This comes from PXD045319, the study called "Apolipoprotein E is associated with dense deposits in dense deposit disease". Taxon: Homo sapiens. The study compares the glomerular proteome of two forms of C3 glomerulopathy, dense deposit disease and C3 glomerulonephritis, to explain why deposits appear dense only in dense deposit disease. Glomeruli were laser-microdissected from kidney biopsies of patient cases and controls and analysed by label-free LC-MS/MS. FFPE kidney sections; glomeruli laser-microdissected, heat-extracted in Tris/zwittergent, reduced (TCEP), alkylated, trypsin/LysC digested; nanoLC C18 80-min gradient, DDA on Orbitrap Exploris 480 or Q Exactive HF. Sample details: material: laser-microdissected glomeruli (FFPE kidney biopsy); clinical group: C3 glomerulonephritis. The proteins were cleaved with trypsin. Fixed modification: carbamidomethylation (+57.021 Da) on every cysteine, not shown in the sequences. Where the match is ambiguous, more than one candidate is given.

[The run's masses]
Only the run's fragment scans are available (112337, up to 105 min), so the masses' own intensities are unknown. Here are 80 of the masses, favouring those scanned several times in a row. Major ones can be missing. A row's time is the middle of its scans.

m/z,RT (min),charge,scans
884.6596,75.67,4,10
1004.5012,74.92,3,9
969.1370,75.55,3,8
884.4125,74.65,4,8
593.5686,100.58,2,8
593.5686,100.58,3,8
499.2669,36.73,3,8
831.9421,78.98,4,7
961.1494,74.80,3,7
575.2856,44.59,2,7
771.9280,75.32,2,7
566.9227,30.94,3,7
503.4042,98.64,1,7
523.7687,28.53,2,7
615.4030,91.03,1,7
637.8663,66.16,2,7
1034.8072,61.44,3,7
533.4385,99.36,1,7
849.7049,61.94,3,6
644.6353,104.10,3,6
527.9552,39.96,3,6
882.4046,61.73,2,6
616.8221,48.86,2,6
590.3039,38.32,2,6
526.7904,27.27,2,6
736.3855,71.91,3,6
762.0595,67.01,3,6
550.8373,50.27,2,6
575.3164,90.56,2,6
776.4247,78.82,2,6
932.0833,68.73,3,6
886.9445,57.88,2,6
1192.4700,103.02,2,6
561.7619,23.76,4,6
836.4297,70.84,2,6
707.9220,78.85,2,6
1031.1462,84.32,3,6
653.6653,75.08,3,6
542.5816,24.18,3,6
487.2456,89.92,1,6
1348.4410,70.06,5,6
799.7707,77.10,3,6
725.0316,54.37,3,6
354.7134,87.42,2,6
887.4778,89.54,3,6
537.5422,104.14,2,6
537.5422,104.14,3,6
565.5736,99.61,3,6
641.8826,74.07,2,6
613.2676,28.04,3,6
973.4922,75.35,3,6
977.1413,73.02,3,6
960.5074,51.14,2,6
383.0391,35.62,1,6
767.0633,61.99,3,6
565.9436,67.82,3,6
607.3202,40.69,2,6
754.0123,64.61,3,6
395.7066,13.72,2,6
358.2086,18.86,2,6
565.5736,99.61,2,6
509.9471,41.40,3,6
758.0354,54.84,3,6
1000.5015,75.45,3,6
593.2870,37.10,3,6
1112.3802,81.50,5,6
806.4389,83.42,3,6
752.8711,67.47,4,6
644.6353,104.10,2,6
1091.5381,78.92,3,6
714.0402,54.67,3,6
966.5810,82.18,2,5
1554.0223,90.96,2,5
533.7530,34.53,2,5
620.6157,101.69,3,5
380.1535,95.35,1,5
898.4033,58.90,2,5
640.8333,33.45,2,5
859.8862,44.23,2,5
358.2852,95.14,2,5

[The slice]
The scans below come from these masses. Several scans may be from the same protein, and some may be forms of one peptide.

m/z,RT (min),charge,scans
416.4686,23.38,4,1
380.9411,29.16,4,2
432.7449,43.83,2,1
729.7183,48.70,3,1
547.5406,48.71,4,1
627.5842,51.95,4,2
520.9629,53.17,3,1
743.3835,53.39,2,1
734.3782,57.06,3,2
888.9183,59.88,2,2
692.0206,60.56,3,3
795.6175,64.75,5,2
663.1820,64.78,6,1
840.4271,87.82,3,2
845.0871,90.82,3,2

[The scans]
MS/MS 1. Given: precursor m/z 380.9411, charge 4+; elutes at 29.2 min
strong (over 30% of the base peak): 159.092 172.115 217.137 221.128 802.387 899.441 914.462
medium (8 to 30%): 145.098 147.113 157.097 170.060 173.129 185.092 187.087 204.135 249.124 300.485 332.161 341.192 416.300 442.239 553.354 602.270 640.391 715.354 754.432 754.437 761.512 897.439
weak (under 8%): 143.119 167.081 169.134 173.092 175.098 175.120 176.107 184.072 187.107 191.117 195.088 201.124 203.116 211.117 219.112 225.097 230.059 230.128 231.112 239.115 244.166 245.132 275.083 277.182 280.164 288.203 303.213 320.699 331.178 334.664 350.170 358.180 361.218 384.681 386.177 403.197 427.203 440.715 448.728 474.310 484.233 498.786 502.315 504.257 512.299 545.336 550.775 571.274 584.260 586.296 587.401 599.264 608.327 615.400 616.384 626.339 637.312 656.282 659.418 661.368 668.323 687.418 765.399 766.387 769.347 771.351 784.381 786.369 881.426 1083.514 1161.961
Peaks accounted for: y1 +K (147.113), y2 +R (303.213), y3 +L (416.300), y4 +H (553.354), y4^2 (277.182), y5 +S (640.391), y5^2 (320.699), y6 +N (754.432), y7 +C (914.462), y8^2 +W (550.775), y9^2 +A (586.296), b2 +TF (249.124), b3 +T (350.170), y7-NH3 (897.439), y7-H2O^2 (448.728), y8-NH3 (1083.514), b2-H2O (231.112), b3-H2O (332.161), b4-H2O (403.197), a2 (221.128), W immonium (159.092)
Assignment: TFTAWCNSHLRK (very high)
Looks chimeric with: MIPSLCTHGK (3+, m/z 381.86): y2 (204.135), b2 (245.132), y3 (341.192), y4 (442.239), y5 (602.270), y6 (715.354), y7 (802.387), y8 (899.441)

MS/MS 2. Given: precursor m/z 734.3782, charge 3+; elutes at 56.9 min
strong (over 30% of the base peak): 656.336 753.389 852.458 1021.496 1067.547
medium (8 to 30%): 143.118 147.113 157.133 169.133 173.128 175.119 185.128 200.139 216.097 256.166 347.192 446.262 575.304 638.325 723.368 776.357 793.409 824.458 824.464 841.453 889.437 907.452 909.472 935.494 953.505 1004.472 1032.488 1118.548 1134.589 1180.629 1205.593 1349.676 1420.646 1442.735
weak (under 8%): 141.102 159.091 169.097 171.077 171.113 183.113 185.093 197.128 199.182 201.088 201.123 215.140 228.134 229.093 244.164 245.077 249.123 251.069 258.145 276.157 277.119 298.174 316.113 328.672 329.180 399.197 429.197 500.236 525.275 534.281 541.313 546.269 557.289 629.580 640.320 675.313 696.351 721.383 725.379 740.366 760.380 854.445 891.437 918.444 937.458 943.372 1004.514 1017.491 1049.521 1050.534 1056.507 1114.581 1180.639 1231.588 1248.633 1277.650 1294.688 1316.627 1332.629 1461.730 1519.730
Peaks accounted for: y1 +K (147.113), y2 +E (276.157), y3 +A (347.192), y4 +V (446.262), y5 +E (575.304), y7 +AF (793.409), y8 +N (907.452), y9 +N (1021.496), y10 +L (1134.589), y11 +N (1248.633), y12 +T (1349.676), b4 (541.313), b5 +D (656.336), b5^2 (328.672), b6 +P (753.389), b7 +V (852.458), b8 +T (953.505), b9 +N (1067.547), b9^2 (534.281), b10 +L (1180.629), y2-H2O (258.145), y3-H2O (329.180), y5-H2O (557.289), y8-H2O (889.437), y9-NH3 (1004.472), y11-NH3 (1231.588), b5-H2O (638.325), b8-H2O (935.494), b9-H2O^2 (525.275), b11-NH3 (1277.650), b12-NH3^2 (696.351), a7 (824.464), internal-VA-CO (143.118), internal-PV-CO (169.133), internal-VA (171.113), internal-VT-CO (173.128), internal-VT-H2O (183.113), internal-PV (197.128), internal-NL-CO (200.139), internal-AE (201.088), internal-VT (201.123), internal-TN (216.097), internal-NL (228.134), internal-NN (229.093), internal-FE-CO (249.123), internal-FE (277.119), internal-PVT (298.174), internal-EVAE (429.197)
Assignment: LRK[Formyl]DDPVTNLNNAFEVAEK (high)

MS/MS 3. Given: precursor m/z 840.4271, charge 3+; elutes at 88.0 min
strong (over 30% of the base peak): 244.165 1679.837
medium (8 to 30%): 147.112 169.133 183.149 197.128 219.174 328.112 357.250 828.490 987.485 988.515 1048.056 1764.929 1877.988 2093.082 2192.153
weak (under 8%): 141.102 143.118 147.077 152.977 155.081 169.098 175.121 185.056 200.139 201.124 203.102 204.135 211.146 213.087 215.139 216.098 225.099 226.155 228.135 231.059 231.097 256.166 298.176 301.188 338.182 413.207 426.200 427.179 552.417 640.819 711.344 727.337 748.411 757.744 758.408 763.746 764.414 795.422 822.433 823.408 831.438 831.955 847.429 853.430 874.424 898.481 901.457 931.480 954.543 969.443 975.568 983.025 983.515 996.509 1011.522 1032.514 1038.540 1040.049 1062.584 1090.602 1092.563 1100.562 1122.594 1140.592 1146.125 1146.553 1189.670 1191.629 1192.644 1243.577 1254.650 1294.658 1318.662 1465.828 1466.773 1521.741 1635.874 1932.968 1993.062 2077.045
Peaks accounted for: y1 +K (147.112), y2 +P (244.165), y3 +I (357.250), y6 +YLD (748.411), y9 +AEK[Methyl] (1090.602), y10 +V (1189.670), y15 (1764.929), y16 +L (1877.988), y17^2 +N (996.509), y18 +T (2093.082), y19 +V (2192.153), b2 +DD (231.059), b3 +P (328.112), b4 +V (427.179), y2-H2O (226.155), y18-NH3^2 (1038.540), internal-PVT (298.176)
Assignment: DDPVTNLNNAFEVAEK[Methyl]YLDIPK (moderate); else DDPVTNLNNAFEVAE[Methyl]KYLDIPK (very low)

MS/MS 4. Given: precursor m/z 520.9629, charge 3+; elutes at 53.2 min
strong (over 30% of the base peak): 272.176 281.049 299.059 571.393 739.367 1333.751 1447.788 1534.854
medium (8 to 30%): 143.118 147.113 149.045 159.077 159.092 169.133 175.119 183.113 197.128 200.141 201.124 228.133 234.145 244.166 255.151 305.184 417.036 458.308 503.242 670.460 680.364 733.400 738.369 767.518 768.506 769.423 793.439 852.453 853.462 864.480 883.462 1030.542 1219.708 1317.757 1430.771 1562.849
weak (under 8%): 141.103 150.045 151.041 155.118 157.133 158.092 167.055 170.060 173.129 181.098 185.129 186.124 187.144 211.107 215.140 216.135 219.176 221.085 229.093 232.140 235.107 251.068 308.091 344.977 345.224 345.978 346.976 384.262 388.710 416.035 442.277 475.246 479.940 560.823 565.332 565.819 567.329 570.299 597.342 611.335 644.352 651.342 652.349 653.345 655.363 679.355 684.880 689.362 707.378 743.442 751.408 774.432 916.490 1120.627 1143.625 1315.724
Peaks accounted for: y1 +K (147.113), y2 +S (234.145), y3 +A (305.184), y5 +FI (565.332), y6 +D (680.364), y7 +L (793.439), y8 +A (864.480), y10 +NK[Methyl] (1120.627), y10^2 (560.823), y11 +V (1219.708), y12 +N (1333.751), y13 +N (1447.788), b2 +IN (228.133), b10 (1143.625), y2-H2O (216.135), y4-NH3^2 (201.124), y7-NH3^2 (388.710), y12-H2O (1315.724), y13-NH3 (1430.771), b2-NH3 (211.107), b7-NH3 (751.408), b12-H2O^2 (655.363), a2 (200.141)
Assignment: INNVNK[Methyl]ALDFIASK (high)

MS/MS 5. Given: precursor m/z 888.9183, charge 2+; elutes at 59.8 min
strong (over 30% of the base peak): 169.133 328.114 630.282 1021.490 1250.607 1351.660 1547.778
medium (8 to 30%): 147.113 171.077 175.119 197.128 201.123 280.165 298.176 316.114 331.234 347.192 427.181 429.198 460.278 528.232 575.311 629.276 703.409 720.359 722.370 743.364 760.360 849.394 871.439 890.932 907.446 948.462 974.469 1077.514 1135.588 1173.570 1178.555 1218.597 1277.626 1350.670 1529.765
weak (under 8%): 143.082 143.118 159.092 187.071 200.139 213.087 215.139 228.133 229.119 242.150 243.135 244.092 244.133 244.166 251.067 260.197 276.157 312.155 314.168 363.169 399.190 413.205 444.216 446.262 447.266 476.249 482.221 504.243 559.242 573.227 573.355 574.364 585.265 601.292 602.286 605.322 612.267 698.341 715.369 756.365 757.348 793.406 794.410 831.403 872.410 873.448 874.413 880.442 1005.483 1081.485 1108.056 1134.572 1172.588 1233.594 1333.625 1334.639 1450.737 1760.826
Relative to scan 2, the neutral mass is about 424.29 Da lighter. The peaks in common include that scan's y2, y3, y4, y5, y7, y8, y9 and y10.
Peaks accounted for: y1 +K (147.113), y2 +E (276.157), y3 +A (347.192), y4 +V (446.262), y5 +E (575.311), y6 +F (722.370), y7 +A (793.406), y8 +N (907.446), y9 +N (1021.490), y10 +L (1134.572), y12 +TN[Deamidated] (1350.670), y15^2 +DPV (831.403), b3 +DDP (328.114), b4 +V (427.181), b5 +T (528.232), y12-NH3 (1333.625), y14-NH3 (1529.765), a4 (399.190), internal-PVT-H2O (280.165), internal-PVT (298.176), internal-DPV (312.155), internal-DPVT (413.205), internal-EVAE (429.198), y12-NH3 iso1 (1334.639)
Assignment: DDPVTN[Deamidated]LNNAFEVAEK (high)

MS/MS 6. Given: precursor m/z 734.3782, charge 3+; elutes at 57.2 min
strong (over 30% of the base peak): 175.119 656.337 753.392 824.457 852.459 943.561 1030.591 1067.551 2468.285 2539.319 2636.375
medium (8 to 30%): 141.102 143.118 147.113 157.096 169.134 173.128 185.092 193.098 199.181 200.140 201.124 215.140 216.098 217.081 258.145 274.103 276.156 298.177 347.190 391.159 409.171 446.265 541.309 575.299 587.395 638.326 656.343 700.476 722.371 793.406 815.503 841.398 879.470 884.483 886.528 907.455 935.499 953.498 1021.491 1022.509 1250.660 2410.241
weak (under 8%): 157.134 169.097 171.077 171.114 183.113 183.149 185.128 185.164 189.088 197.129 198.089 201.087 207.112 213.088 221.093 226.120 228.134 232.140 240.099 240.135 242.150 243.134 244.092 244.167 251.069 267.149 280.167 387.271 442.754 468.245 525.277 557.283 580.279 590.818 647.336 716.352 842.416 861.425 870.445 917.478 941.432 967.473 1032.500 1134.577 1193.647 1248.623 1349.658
Same precursor as scan 2 and at about the same time. Recurring here: that scan's y4, y5, y7, y8, y9, y10, y11 and y12.
Peaks accounted for: y1 +K (147.113), y2 +E (276.156), y3 +A (347.190), y4 +V (446.265), y5 +E (575.299), y6 +F (722.371), y7 +A (793.406), y8 +N (907.455), y9 +N (1021.491), y10 +L (1134.577), y11 +N (1248.623), y12 +T (1349.658), b4 (541.309), b5 +D (656.337), b6 +P (753.392), b7 +V (852.459), b8 +T (953.498), b9 +N (1067.551), b10^2 +L (590.818), y2-H2O (258.145), y5-H2O (557.283), y13-NH3^2 (716.352), b5-H2O (638.326), b8-H2O (935.499), b8-H2O^2 (468.245), b9-H2O^2 (525.277), a7 (824.457), internal-PVT-H2O (280.167), internal-PVT (298.177)
Assignment: LRK[Formyl]DDPVTNLNNAFEVAEK (high)

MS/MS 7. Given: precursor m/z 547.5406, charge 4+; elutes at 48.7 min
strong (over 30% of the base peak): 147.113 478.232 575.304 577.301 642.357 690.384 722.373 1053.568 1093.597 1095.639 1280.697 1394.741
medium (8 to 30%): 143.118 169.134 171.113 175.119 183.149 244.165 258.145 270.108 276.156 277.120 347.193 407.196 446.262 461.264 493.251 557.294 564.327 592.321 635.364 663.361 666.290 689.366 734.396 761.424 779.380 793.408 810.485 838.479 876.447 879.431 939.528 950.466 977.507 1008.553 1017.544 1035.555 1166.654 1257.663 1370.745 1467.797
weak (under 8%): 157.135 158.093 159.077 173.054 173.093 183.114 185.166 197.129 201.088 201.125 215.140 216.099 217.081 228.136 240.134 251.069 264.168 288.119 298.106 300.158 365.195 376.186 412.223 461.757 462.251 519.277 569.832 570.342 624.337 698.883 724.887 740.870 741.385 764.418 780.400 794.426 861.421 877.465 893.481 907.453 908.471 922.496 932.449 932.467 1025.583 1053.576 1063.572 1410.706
Compared with scan 2, the neutral mass is about 13.98 Da lighter. Recurring here: scan 2's y1, y2, y3, y4, y5, y7 and y8. Moved by the same mass: that scan's b5 to 642.357, b7 to 838.479, b8 to 939.528, b9 to 1053.568, b10 to 1166.654.
Peaks accounted for: y1 +K (147.113), y2 +E (276.156), y3 +A (347.193), y4 +V (446.262), y5 +E (575.304), y6 +F (722.373), y7 +A (793.408), y8 +N (907.453), b4^2 (264.168), b5 +D (642.357), b7 +PV (838.479), b8 +T (939.528), b9 +N (1053.568), b10 +L (1166.654), b11 +N (1280.697), b12 +N (1394.741), y2-H2O (258.145), y5-H2O (557.294), b8-NH3 (922.496), b8-H2O^2 (461.264), b8-NH3^2 (461.757), b9-H2O (1035.555), b12-NH3^2 (689.366), a7 (810.485), internal-VA-CO (143.118), internal-PV-CO (169.134), internal-VA (171.113), internal-AE-CO (173.093), internal-VT-H2O (183.114), internal-PV (197.129), internal-AE (201.088), internal-VT (201.125), internal-TN (216.099), internal-NL (228.136), internal-FE (277.120), internal-EVA (300.158), internal-FEV (376.186)
Assignment: LRK[Methyl]DDPVTNLNNAFEVAEK (moderate); else LR[Methyl]KDDPVTNLNNAFEVAEK (very low); else LRKD[Methyl]DPVTNLNNAFEVAEK (very low)

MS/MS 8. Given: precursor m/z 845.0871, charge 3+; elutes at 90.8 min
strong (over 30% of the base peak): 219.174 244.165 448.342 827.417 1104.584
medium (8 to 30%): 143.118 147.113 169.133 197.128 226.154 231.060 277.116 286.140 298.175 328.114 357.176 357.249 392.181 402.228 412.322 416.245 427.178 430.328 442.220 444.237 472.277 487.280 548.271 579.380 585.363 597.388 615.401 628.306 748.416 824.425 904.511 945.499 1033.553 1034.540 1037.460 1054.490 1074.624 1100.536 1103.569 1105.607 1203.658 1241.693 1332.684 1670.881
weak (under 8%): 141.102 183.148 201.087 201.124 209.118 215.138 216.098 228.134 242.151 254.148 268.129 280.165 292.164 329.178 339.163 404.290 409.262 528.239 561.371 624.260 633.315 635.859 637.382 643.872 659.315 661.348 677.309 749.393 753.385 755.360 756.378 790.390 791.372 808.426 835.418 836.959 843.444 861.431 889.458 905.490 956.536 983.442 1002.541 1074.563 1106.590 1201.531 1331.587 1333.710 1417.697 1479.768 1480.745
Compared with scan 5, the neutral mass is about 756.42 Da heavier. The peaks in common include that scan's b3, b4, b5 and y1.
Peaks accounted for: y1 +K (147.113), y2 +P (244.165), y3 +I (357.249), y4 +D (472.277), y5 +L (585.363), y6 +Y (748.416), y7 +K[Formyl] (904.511), y8 +E (1033.553), y9 +A (1104.584), y10 +V (1203.658), y11 +E (1332.684), y12 +F (1479.768), y19^2 (1103.569), b2 +DD (231.060), b3 +P (328.114), b4 +V (427.178), b5 +T (528.239), b7 +NL (755.360), b9 +NN (983.442), b10 +A (1054.490), b11 +F (1201.531), y2-H2O (226.154), y14-NH3^2 (824.425), b6-H2O (624.260), b10-NH3 (1037.460), internal-PVT-H2O (280.165), internal-PVT (298.175), internal-TNL (329.178), internal-AEK[Formyl]-H2O (339.163), internal-AEK[Formyl] (357.176), internal-YLD (392.181), internal-K[Formyl]YLD (548.271)
Assignment: DDPVTNLNNAFEVAEK[Formyl]YLDIPK (high)

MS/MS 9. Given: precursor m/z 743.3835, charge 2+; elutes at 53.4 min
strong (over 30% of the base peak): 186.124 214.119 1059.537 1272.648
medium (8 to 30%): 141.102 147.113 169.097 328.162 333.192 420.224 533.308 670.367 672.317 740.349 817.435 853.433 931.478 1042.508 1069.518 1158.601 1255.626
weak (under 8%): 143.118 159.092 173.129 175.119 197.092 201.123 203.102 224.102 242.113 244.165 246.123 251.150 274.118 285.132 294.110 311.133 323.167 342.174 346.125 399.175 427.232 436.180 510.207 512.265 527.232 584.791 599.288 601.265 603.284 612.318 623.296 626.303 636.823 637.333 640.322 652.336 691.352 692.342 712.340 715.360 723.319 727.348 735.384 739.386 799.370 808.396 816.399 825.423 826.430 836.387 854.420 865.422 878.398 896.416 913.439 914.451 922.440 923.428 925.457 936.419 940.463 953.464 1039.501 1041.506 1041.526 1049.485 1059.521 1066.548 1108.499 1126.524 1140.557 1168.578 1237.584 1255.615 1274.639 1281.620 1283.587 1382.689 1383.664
Peaks accounted for: y1 +K (147.113), y2 +W (333.192), y3 +S (420.224), y4 +I (533.308), y5 +H (670.367), y6 +F (817.435), y7 +N (931.478), y8 +Q (1059.537), y9 +V (1158.601), y10 +N (1272.648), y10^2 (636.823), b2 +NV (214.119), b3 +N (328.162), b4 +V (427.232), b7 +QNF (816.399), b8 +H (953.464), b9 +I (1066.548), y7-NH3 (914.451), y8-H2O (1041.526), y8-NH3 (1042.508), y10-NH3 (1255.626), b2-NH3 (197.092), b3-NH3 (311.133), b7-NH3 (799.370), a2 (186.124), internal-IS-CO (173.129), internal-IS (201.123), internal-SW-CO (246.123), internal-HI (251.150), internal-SW (274.118), internal-FH (285.132), internal-NVQ (342.174), internal-NFH (399.175), internal-NFHI (512.265), internal-QNFH (527.232), W immonium (159.092)
Assignment: NVNVQNFHISWK (very high)

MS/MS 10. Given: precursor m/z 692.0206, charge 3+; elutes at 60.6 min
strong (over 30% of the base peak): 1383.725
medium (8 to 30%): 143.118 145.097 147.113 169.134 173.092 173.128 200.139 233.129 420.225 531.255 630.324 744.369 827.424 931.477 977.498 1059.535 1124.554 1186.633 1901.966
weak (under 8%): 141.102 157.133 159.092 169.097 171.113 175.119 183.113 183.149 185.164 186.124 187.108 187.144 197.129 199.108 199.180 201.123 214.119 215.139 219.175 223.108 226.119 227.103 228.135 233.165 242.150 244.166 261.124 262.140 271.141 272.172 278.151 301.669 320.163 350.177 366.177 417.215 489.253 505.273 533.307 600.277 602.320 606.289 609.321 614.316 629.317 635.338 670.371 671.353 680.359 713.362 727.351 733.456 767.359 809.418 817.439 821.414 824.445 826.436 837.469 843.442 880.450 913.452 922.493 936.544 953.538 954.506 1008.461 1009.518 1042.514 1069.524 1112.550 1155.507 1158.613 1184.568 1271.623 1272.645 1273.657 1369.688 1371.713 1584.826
Against scan 9, the neutral mass is about 588.29 Da heavier. Recurring here: scan 9's y3, y4, y5, y6, y7, y8, y9 and y10.
Peaks accounted for: y1 +K (147.113), y3 +SW (420.225), y4 +I (533.307), y5 +H (670.371), y6 +F (817.439), y7 +N (931.477), y8 +Q (1059.535), y9 +V (1158.613), y10 +N (1272.645), y11 +V (1371.713), y15 (1901.966), b2 +TA (173.092), b11^2 (629.317), y8-NH3 (1042.514), a2 (145.097), a3 (242.150), internal-PYK[Formyl] (417.215), internal-PYK[Formyl]N (531.255), internal-PYK[Formyl]NV (630.324), internal-PYK[Formyl]NVN (744.369), W immonium (159.092), y10 iso1 (1273.657)
Assignment: TAPYK[Formyl]NVNVQNFHISWK (high)

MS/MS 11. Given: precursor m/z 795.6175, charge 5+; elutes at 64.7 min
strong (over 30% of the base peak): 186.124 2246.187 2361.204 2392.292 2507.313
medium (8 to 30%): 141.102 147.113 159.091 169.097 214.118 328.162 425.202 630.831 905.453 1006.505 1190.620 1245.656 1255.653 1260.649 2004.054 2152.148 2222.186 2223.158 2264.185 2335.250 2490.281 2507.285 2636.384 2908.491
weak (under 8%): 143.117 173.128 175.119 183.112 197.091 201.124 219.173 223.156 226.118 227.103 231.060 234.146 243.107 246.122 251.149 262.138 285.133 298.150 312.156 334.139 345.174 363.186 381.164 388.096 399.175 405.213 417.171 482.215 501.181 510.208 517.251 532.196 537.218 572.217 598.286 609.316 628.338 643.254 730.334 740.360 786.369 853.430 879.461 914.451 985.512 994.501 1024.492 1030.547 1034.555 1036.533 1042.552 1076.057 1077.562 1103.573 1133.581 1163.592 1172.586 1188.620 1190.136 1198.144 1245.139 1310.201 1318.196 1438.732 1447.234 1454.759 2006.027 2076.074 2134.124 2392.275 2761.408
Relative to scan 9, the neutral mass is about 2488.30 Da heavier. Shared peaks include scan 9's b2, b3 and y1. Moved by the same mass: scan 9's y3 to 2908.491 (y24 here).
Peaks accounted for: y1 +K (147.113), y2 +D (262.138), y3 +Y (425.202), y8 (1006.505), y16 (2004.054), y17^2 +F (1076.057), y18 +A (2222.186), y19 +L (2335.250), y20 +G (2392.292), y21 +D (2507.313), y22^2 +K (1318.196), y24 +SW (2908.491), y24^2 (1454.759), b2 +NV (214.118), b3 +N (328.162), y4-NH3 (537.218), y11-NH3 (1438.732), y17-NH3 (2134.124), y21-NH3 (2490.281), y21-H2O^2 (1245.139), y21-NH3^2 (1245.656), b2-NH3 (197.091), a2 (186.124), internal-IS-CO (173.128), internal-IS-H2O (183.112), internal-IS (201.124), internal-HI-CO (223.156), internal-PE (227.103), internal-QN (243.107), internal-HI (251.149), internal-FH (285.133), internal-NFH (399.175), W immonium (159.091)
Assignment: NVNVQNFHISWKDGLAFNALIHRHRPELIEYDK (high)

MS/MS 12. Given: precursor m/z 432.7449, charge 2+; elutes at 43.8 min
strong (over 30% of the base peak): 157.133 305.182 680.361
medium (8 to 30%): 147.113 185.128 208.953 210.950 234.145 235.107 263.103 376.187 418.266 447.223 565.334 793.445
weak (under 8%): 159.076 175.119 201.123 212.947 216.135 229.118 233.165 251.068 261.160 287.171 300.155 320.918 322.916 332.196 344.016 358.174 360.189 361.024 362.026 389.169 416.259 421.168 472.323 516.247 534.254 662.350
Relative to scan 4, the neutral mass is about 696.39 Da lighter. The peaks in common include scan 4's y1, y2, y3, y5, y6 and y7. Shifted by that mass: that scan's b10 to 447.223 (b4 here).
Peaks accounted for: y1 +K (147.113), y2 +S (234.145), y3 +A (305.182), y4 +I (418.266), y5 +F (565.334), y6 +D (680.361), y7 +L (793.445), b2 +AL (185.128), b3 +D (300.155), b4 +F (447.223), y2-H2O (216.135), y3-H2O (287.171), y4-NH3^2 (201.123), y6-H2O (662.350), a2 (157.133), internal-AS (159.076), internal-LD (229.118), internal-FI-CO (233.165), internal-DF-CO (235.107), internal-FI (261.160), internal-DF (263.103), internal-FIA (332.196), internal-LDF (376.187)
Assignment: ALDFIASK (very high)

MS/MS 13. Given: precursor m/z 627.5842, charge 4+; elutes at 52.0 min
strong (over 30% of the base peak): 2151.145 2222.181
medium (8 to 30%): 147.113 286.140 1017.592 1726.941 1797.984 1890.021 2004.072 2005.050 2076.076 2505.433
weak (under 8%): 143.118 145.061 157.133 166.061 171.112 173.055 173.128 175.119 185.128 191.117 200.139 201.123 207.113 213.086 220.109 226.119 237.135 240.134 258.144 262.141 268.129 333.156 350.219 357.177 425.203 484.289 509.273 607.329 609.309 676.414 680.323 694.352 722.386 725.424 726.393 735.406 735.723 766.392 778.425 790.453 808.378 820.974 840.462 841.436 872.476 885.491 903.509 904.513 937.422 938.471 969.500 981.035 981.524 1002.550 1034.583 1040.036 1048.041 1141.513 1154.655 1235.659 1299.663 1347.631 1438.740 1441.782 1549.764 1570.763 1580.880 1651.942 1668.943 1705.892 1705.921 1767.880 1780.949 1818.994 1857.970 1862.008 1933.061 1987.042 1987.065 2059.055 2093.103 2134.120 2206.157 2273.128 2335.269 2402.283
Relative to scan 11, the neutral mass is about 1466.74 Da lighter. Recurring here: scan 11's y1, y2, y3, y16, y18 and y19.
Peaks accounted for: y1 +K (147.113), y2 +D (262.141), y3 +Y (425.203), y10 (1299.663), y13 +IHR (1705.921), y14 +L (1818.994), y15 +A (1890.021), y16 +N (2004.072), y16^2 (1002.550), y17 +F (2151.145), y18 +A (2222.181), y19 +L (2335.269), b2 +DG (173.055), b3 +L (286.140), b4 +A (357.177), y11-NH3 (1438.740), y16-NH3 (1987.042), y17-NH3 (2134.120), b3-H2O (268.129), a2 (145.061), a3 (258.144), internal-GL-CO (143.118), internal-LA-CO (157.133), internal-GL (171.112), internal-LA (185.128), internal-AFN (333.156)
Assignment: DGLAFNALIHRHRPELIEYDK (very high)

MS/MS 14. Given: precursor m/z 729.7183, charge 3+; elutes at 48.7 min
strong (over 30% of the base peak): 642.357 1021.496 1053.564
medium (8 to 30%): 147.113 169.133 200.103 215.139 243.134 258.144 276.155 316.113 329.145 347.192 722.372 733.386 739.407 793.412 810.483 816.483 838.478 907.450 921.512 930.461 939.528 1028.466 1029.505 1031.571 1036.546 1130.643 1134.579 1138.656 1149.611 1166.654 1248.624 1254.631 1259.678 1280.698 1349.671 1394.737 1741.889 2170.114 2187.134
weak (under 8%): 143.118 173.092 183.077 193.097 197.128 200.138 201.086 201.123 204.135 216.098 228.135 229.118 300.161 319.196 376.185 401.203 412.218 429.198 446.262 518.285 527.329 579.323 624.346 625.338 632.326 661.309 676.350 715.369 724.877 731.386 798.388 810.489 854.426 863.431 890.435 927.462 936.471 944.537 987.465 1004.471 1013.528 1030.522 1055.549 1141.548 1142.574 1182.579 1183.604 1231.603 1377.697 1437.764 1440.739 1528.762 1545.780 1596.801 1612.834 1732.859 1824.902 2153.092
Relative to scan 2, the neutral mass is about 13.98 Da lighter. Shared peaks include scan 2's y3, y4, y7, y8, y9, y10, y11 and y12. Moved by the same mass: that scan's b4 to 527.329, b5 to 642.357, b6 to 739.407, b7 to 838.478, b8 to 939.528.
Peaks accounted for: y1 +K (147.113), y2 +E (276.155), y3 +A (347.192), y4 +V (446.262), y6 +FE (722.372), y7 +A (793.412), y8 +N (907.450), y9 +N (1021.496), y10 +L (1134.579), y11 +N (1248.624), y12 +T (1349.671), y13^2 +V (724.877), y14 +P (1545.780), b4 (527.329), b5 +D (642.357), b6 +P (739.407), b7 +V (838.478), b8 +T (939.528), b9 +N (1053.564), b10 +L (1166.654), b11 +N (1280.698), b12 +N (1394.737), b13^2 +A (733.386), b14 +F (1612.834), b15 +E (1741.889), y2-H2O (258.144), y8-NH3 (890.435), y9-NH3 (1004.471), y11-NH3 (1231.603), y14-NH3 (1528.762), b5-H2O (624.346), b5-NH3 (625.338), b8-H2O (921.512), b9-NH3 (1036.546), b9-H2O^2 (518.285), a7 (810.483), a10 (1138.656), precursor (2187.134), internal-PV-CO (169.133), internal-AE-CO (173.092), internal-AE-H2O (183.077), internal-PV (197.128), internal-NL-CO (200.138), internal-AE (201.086), internal-VT (201.123), internal-TN (216.098), internal-NL (228.135), internal-EV (229.118), internal-FEV (376.185), internal-PVTN (412.218), internal-EVAE (429.198)
Assignment: LRK[Methyl]DDPVTNLNNAFEVAEK (moderate); else LR[Methyl]KDDPVTNLNNAFEVAEK (very low); else LRKD[Methyl]DPVTNLNNAFEVAEK (very low)

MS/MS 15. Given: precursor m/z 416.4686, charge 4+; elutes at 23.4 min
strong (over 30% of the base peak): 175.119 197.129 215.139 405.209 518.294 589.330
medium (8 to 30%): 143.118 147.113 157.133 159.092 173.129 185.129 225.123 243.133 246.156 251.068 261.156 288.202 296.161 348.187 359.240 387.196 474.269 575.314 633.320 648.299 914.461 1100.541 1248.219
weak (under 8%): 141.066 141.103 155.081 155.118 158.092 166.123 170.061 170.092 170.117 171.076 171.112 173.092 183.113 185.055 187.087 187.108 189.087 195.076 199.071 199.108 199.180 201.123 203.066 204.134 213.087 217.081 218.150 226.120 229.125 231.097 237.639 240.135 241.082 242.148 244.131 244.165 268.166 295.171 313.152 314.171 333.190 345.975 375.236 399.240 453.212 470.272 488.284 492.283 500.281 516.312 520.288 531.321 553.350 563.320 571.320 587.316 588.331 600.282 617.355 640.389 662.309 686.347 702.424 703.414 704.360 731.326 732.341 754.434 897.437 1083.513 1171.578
Peaks accounted for: y1 +K (147.113), y5 (640.389), y6 +N (754.434), y7 +C (914.461), y8 +W (1100.541), y9 +A (1171.578), b2 +K[Methyl]T (244.165), b4 +FT (492.283), b5 +A (563.320), y7-NH3 (897.437), y8-NH3 (1083.513), b4-H2O (474.269), b4-H2O^2 (237.639), W immonium (159.092)
Assignment: K[Methyl]TFTAWCNSHLRK (low)

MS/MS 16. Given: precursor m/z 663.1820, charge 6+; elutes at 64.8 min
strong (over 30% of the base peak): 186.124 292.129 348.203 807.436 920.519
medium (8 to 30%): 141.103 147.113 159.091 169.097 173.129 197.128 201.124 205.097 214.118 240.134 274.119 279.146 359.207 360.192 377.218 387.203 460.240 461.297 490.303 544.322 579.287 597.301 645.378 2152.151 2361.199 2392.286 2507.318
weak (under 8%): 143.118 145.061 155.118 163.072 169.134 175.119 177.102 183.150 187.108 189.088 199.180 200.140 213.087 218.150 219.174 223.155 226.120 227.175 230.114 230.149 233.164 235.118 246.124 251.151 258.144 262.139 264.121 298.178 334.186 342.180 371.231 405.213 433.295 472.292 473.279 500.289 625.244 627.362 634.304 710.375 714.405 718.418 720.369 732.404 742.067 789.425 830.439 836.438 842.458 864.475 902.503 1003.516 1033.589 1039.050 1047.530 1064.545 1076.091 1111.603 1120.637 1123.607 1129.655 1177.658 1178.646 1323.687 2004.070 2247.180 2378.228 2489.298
Same neutral mass as scan 11, at another charge and at about the same time. The peaks in common include scan 11's b2, y1, y2, y16, y20 and y21.
Peaks accounted for: y1 +K (147.113), y2 +D (262.139), y16 (2004.070), y18^2 +AF (1111.603), y20 +GL (2392.286), y21 +D (2507.318), y21^3 (836.438), b2 +NV (214.118), y21-H2O (2489.298), a2 (186.124), W immonium (159.091)
Assignment: NVNVQNFHISWKDGLAFNALIHRHRPELIEYDK (high)
Looks chimeric with: FGSLLPIHPVTSG (2+, m/z 662.87): y2 (163.072), b2 (205.097), y3 (264.121), b3 (292.129), b4 (405.213), y5 (460.240), y6 (597.301), y8 (807.436), y9 (920.519), y11 (1120.637), y12 (1177.658)

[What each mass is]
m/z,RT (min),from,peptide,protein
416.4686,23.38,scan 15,K[Methyl]TFTAWCNSHLRK (only a guess),"ACTN4 (or a close relative), if the peptide is right"
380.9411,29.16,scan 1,TFTAWCNSHLRK,ACTN4 (or a close relative)
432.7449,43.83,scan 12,ALDFIASK,ACTN4 (or a close relative)
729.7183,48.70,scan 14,LRK[Methyl]DDPVTNLNNAFEVAEK (site uncertain),ACTN4
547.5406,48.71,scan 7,LRK[Methyl]DDPVTNLNNAFEVAEK (site uncertain),ACTN4
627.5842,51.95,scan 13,DGLAFNALIHRHRPELIEYDK,ACTN4
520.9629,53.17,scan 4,INNVNK[Methyl]ALDFIASK,ACTN4
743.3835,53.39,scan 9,NVNVQNFHISWK,ACTN4
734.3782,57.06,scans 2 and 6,LRK[Formyl]DDPVTNLNNAFEVAEK,ACTN4
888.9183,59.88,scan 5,DDPVTN[Deamidated]LNNAFEVAEK,ACTN4
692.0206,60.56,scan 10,TAPYK[Formyl]NVNVQNFHISWK,ACTN4
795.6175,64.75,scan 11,NVNVQNFHISWKDGLAFNALIHRHRPELIEYDK,ACTN4
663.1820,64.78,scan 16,NVNVQNFHISWKDGLAFNALIHRHRPELIEYDK,ACTN4
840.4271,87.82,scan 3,DDPVTNLNNAFEVAEK[Methyl]YLDIPK (site uncertain),ACTN4
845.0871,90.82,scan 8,DDPVTNLNNAFEVAEK[Formyl]YLDIPK,ACTN4

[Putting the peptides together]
- Scans 1, 2, 3, 4, 5, 6, 7, 8, 9, 10, 11, 12, 13, 14 and 16: 10 peptides of Alpha-actinin-4 (ACTN4, O43707). These scans cover residues 55-66, 109-122 and 177-239 of its 911 residues. 2 of the peptides could also come from a close relative. Scan 15 may belong here too.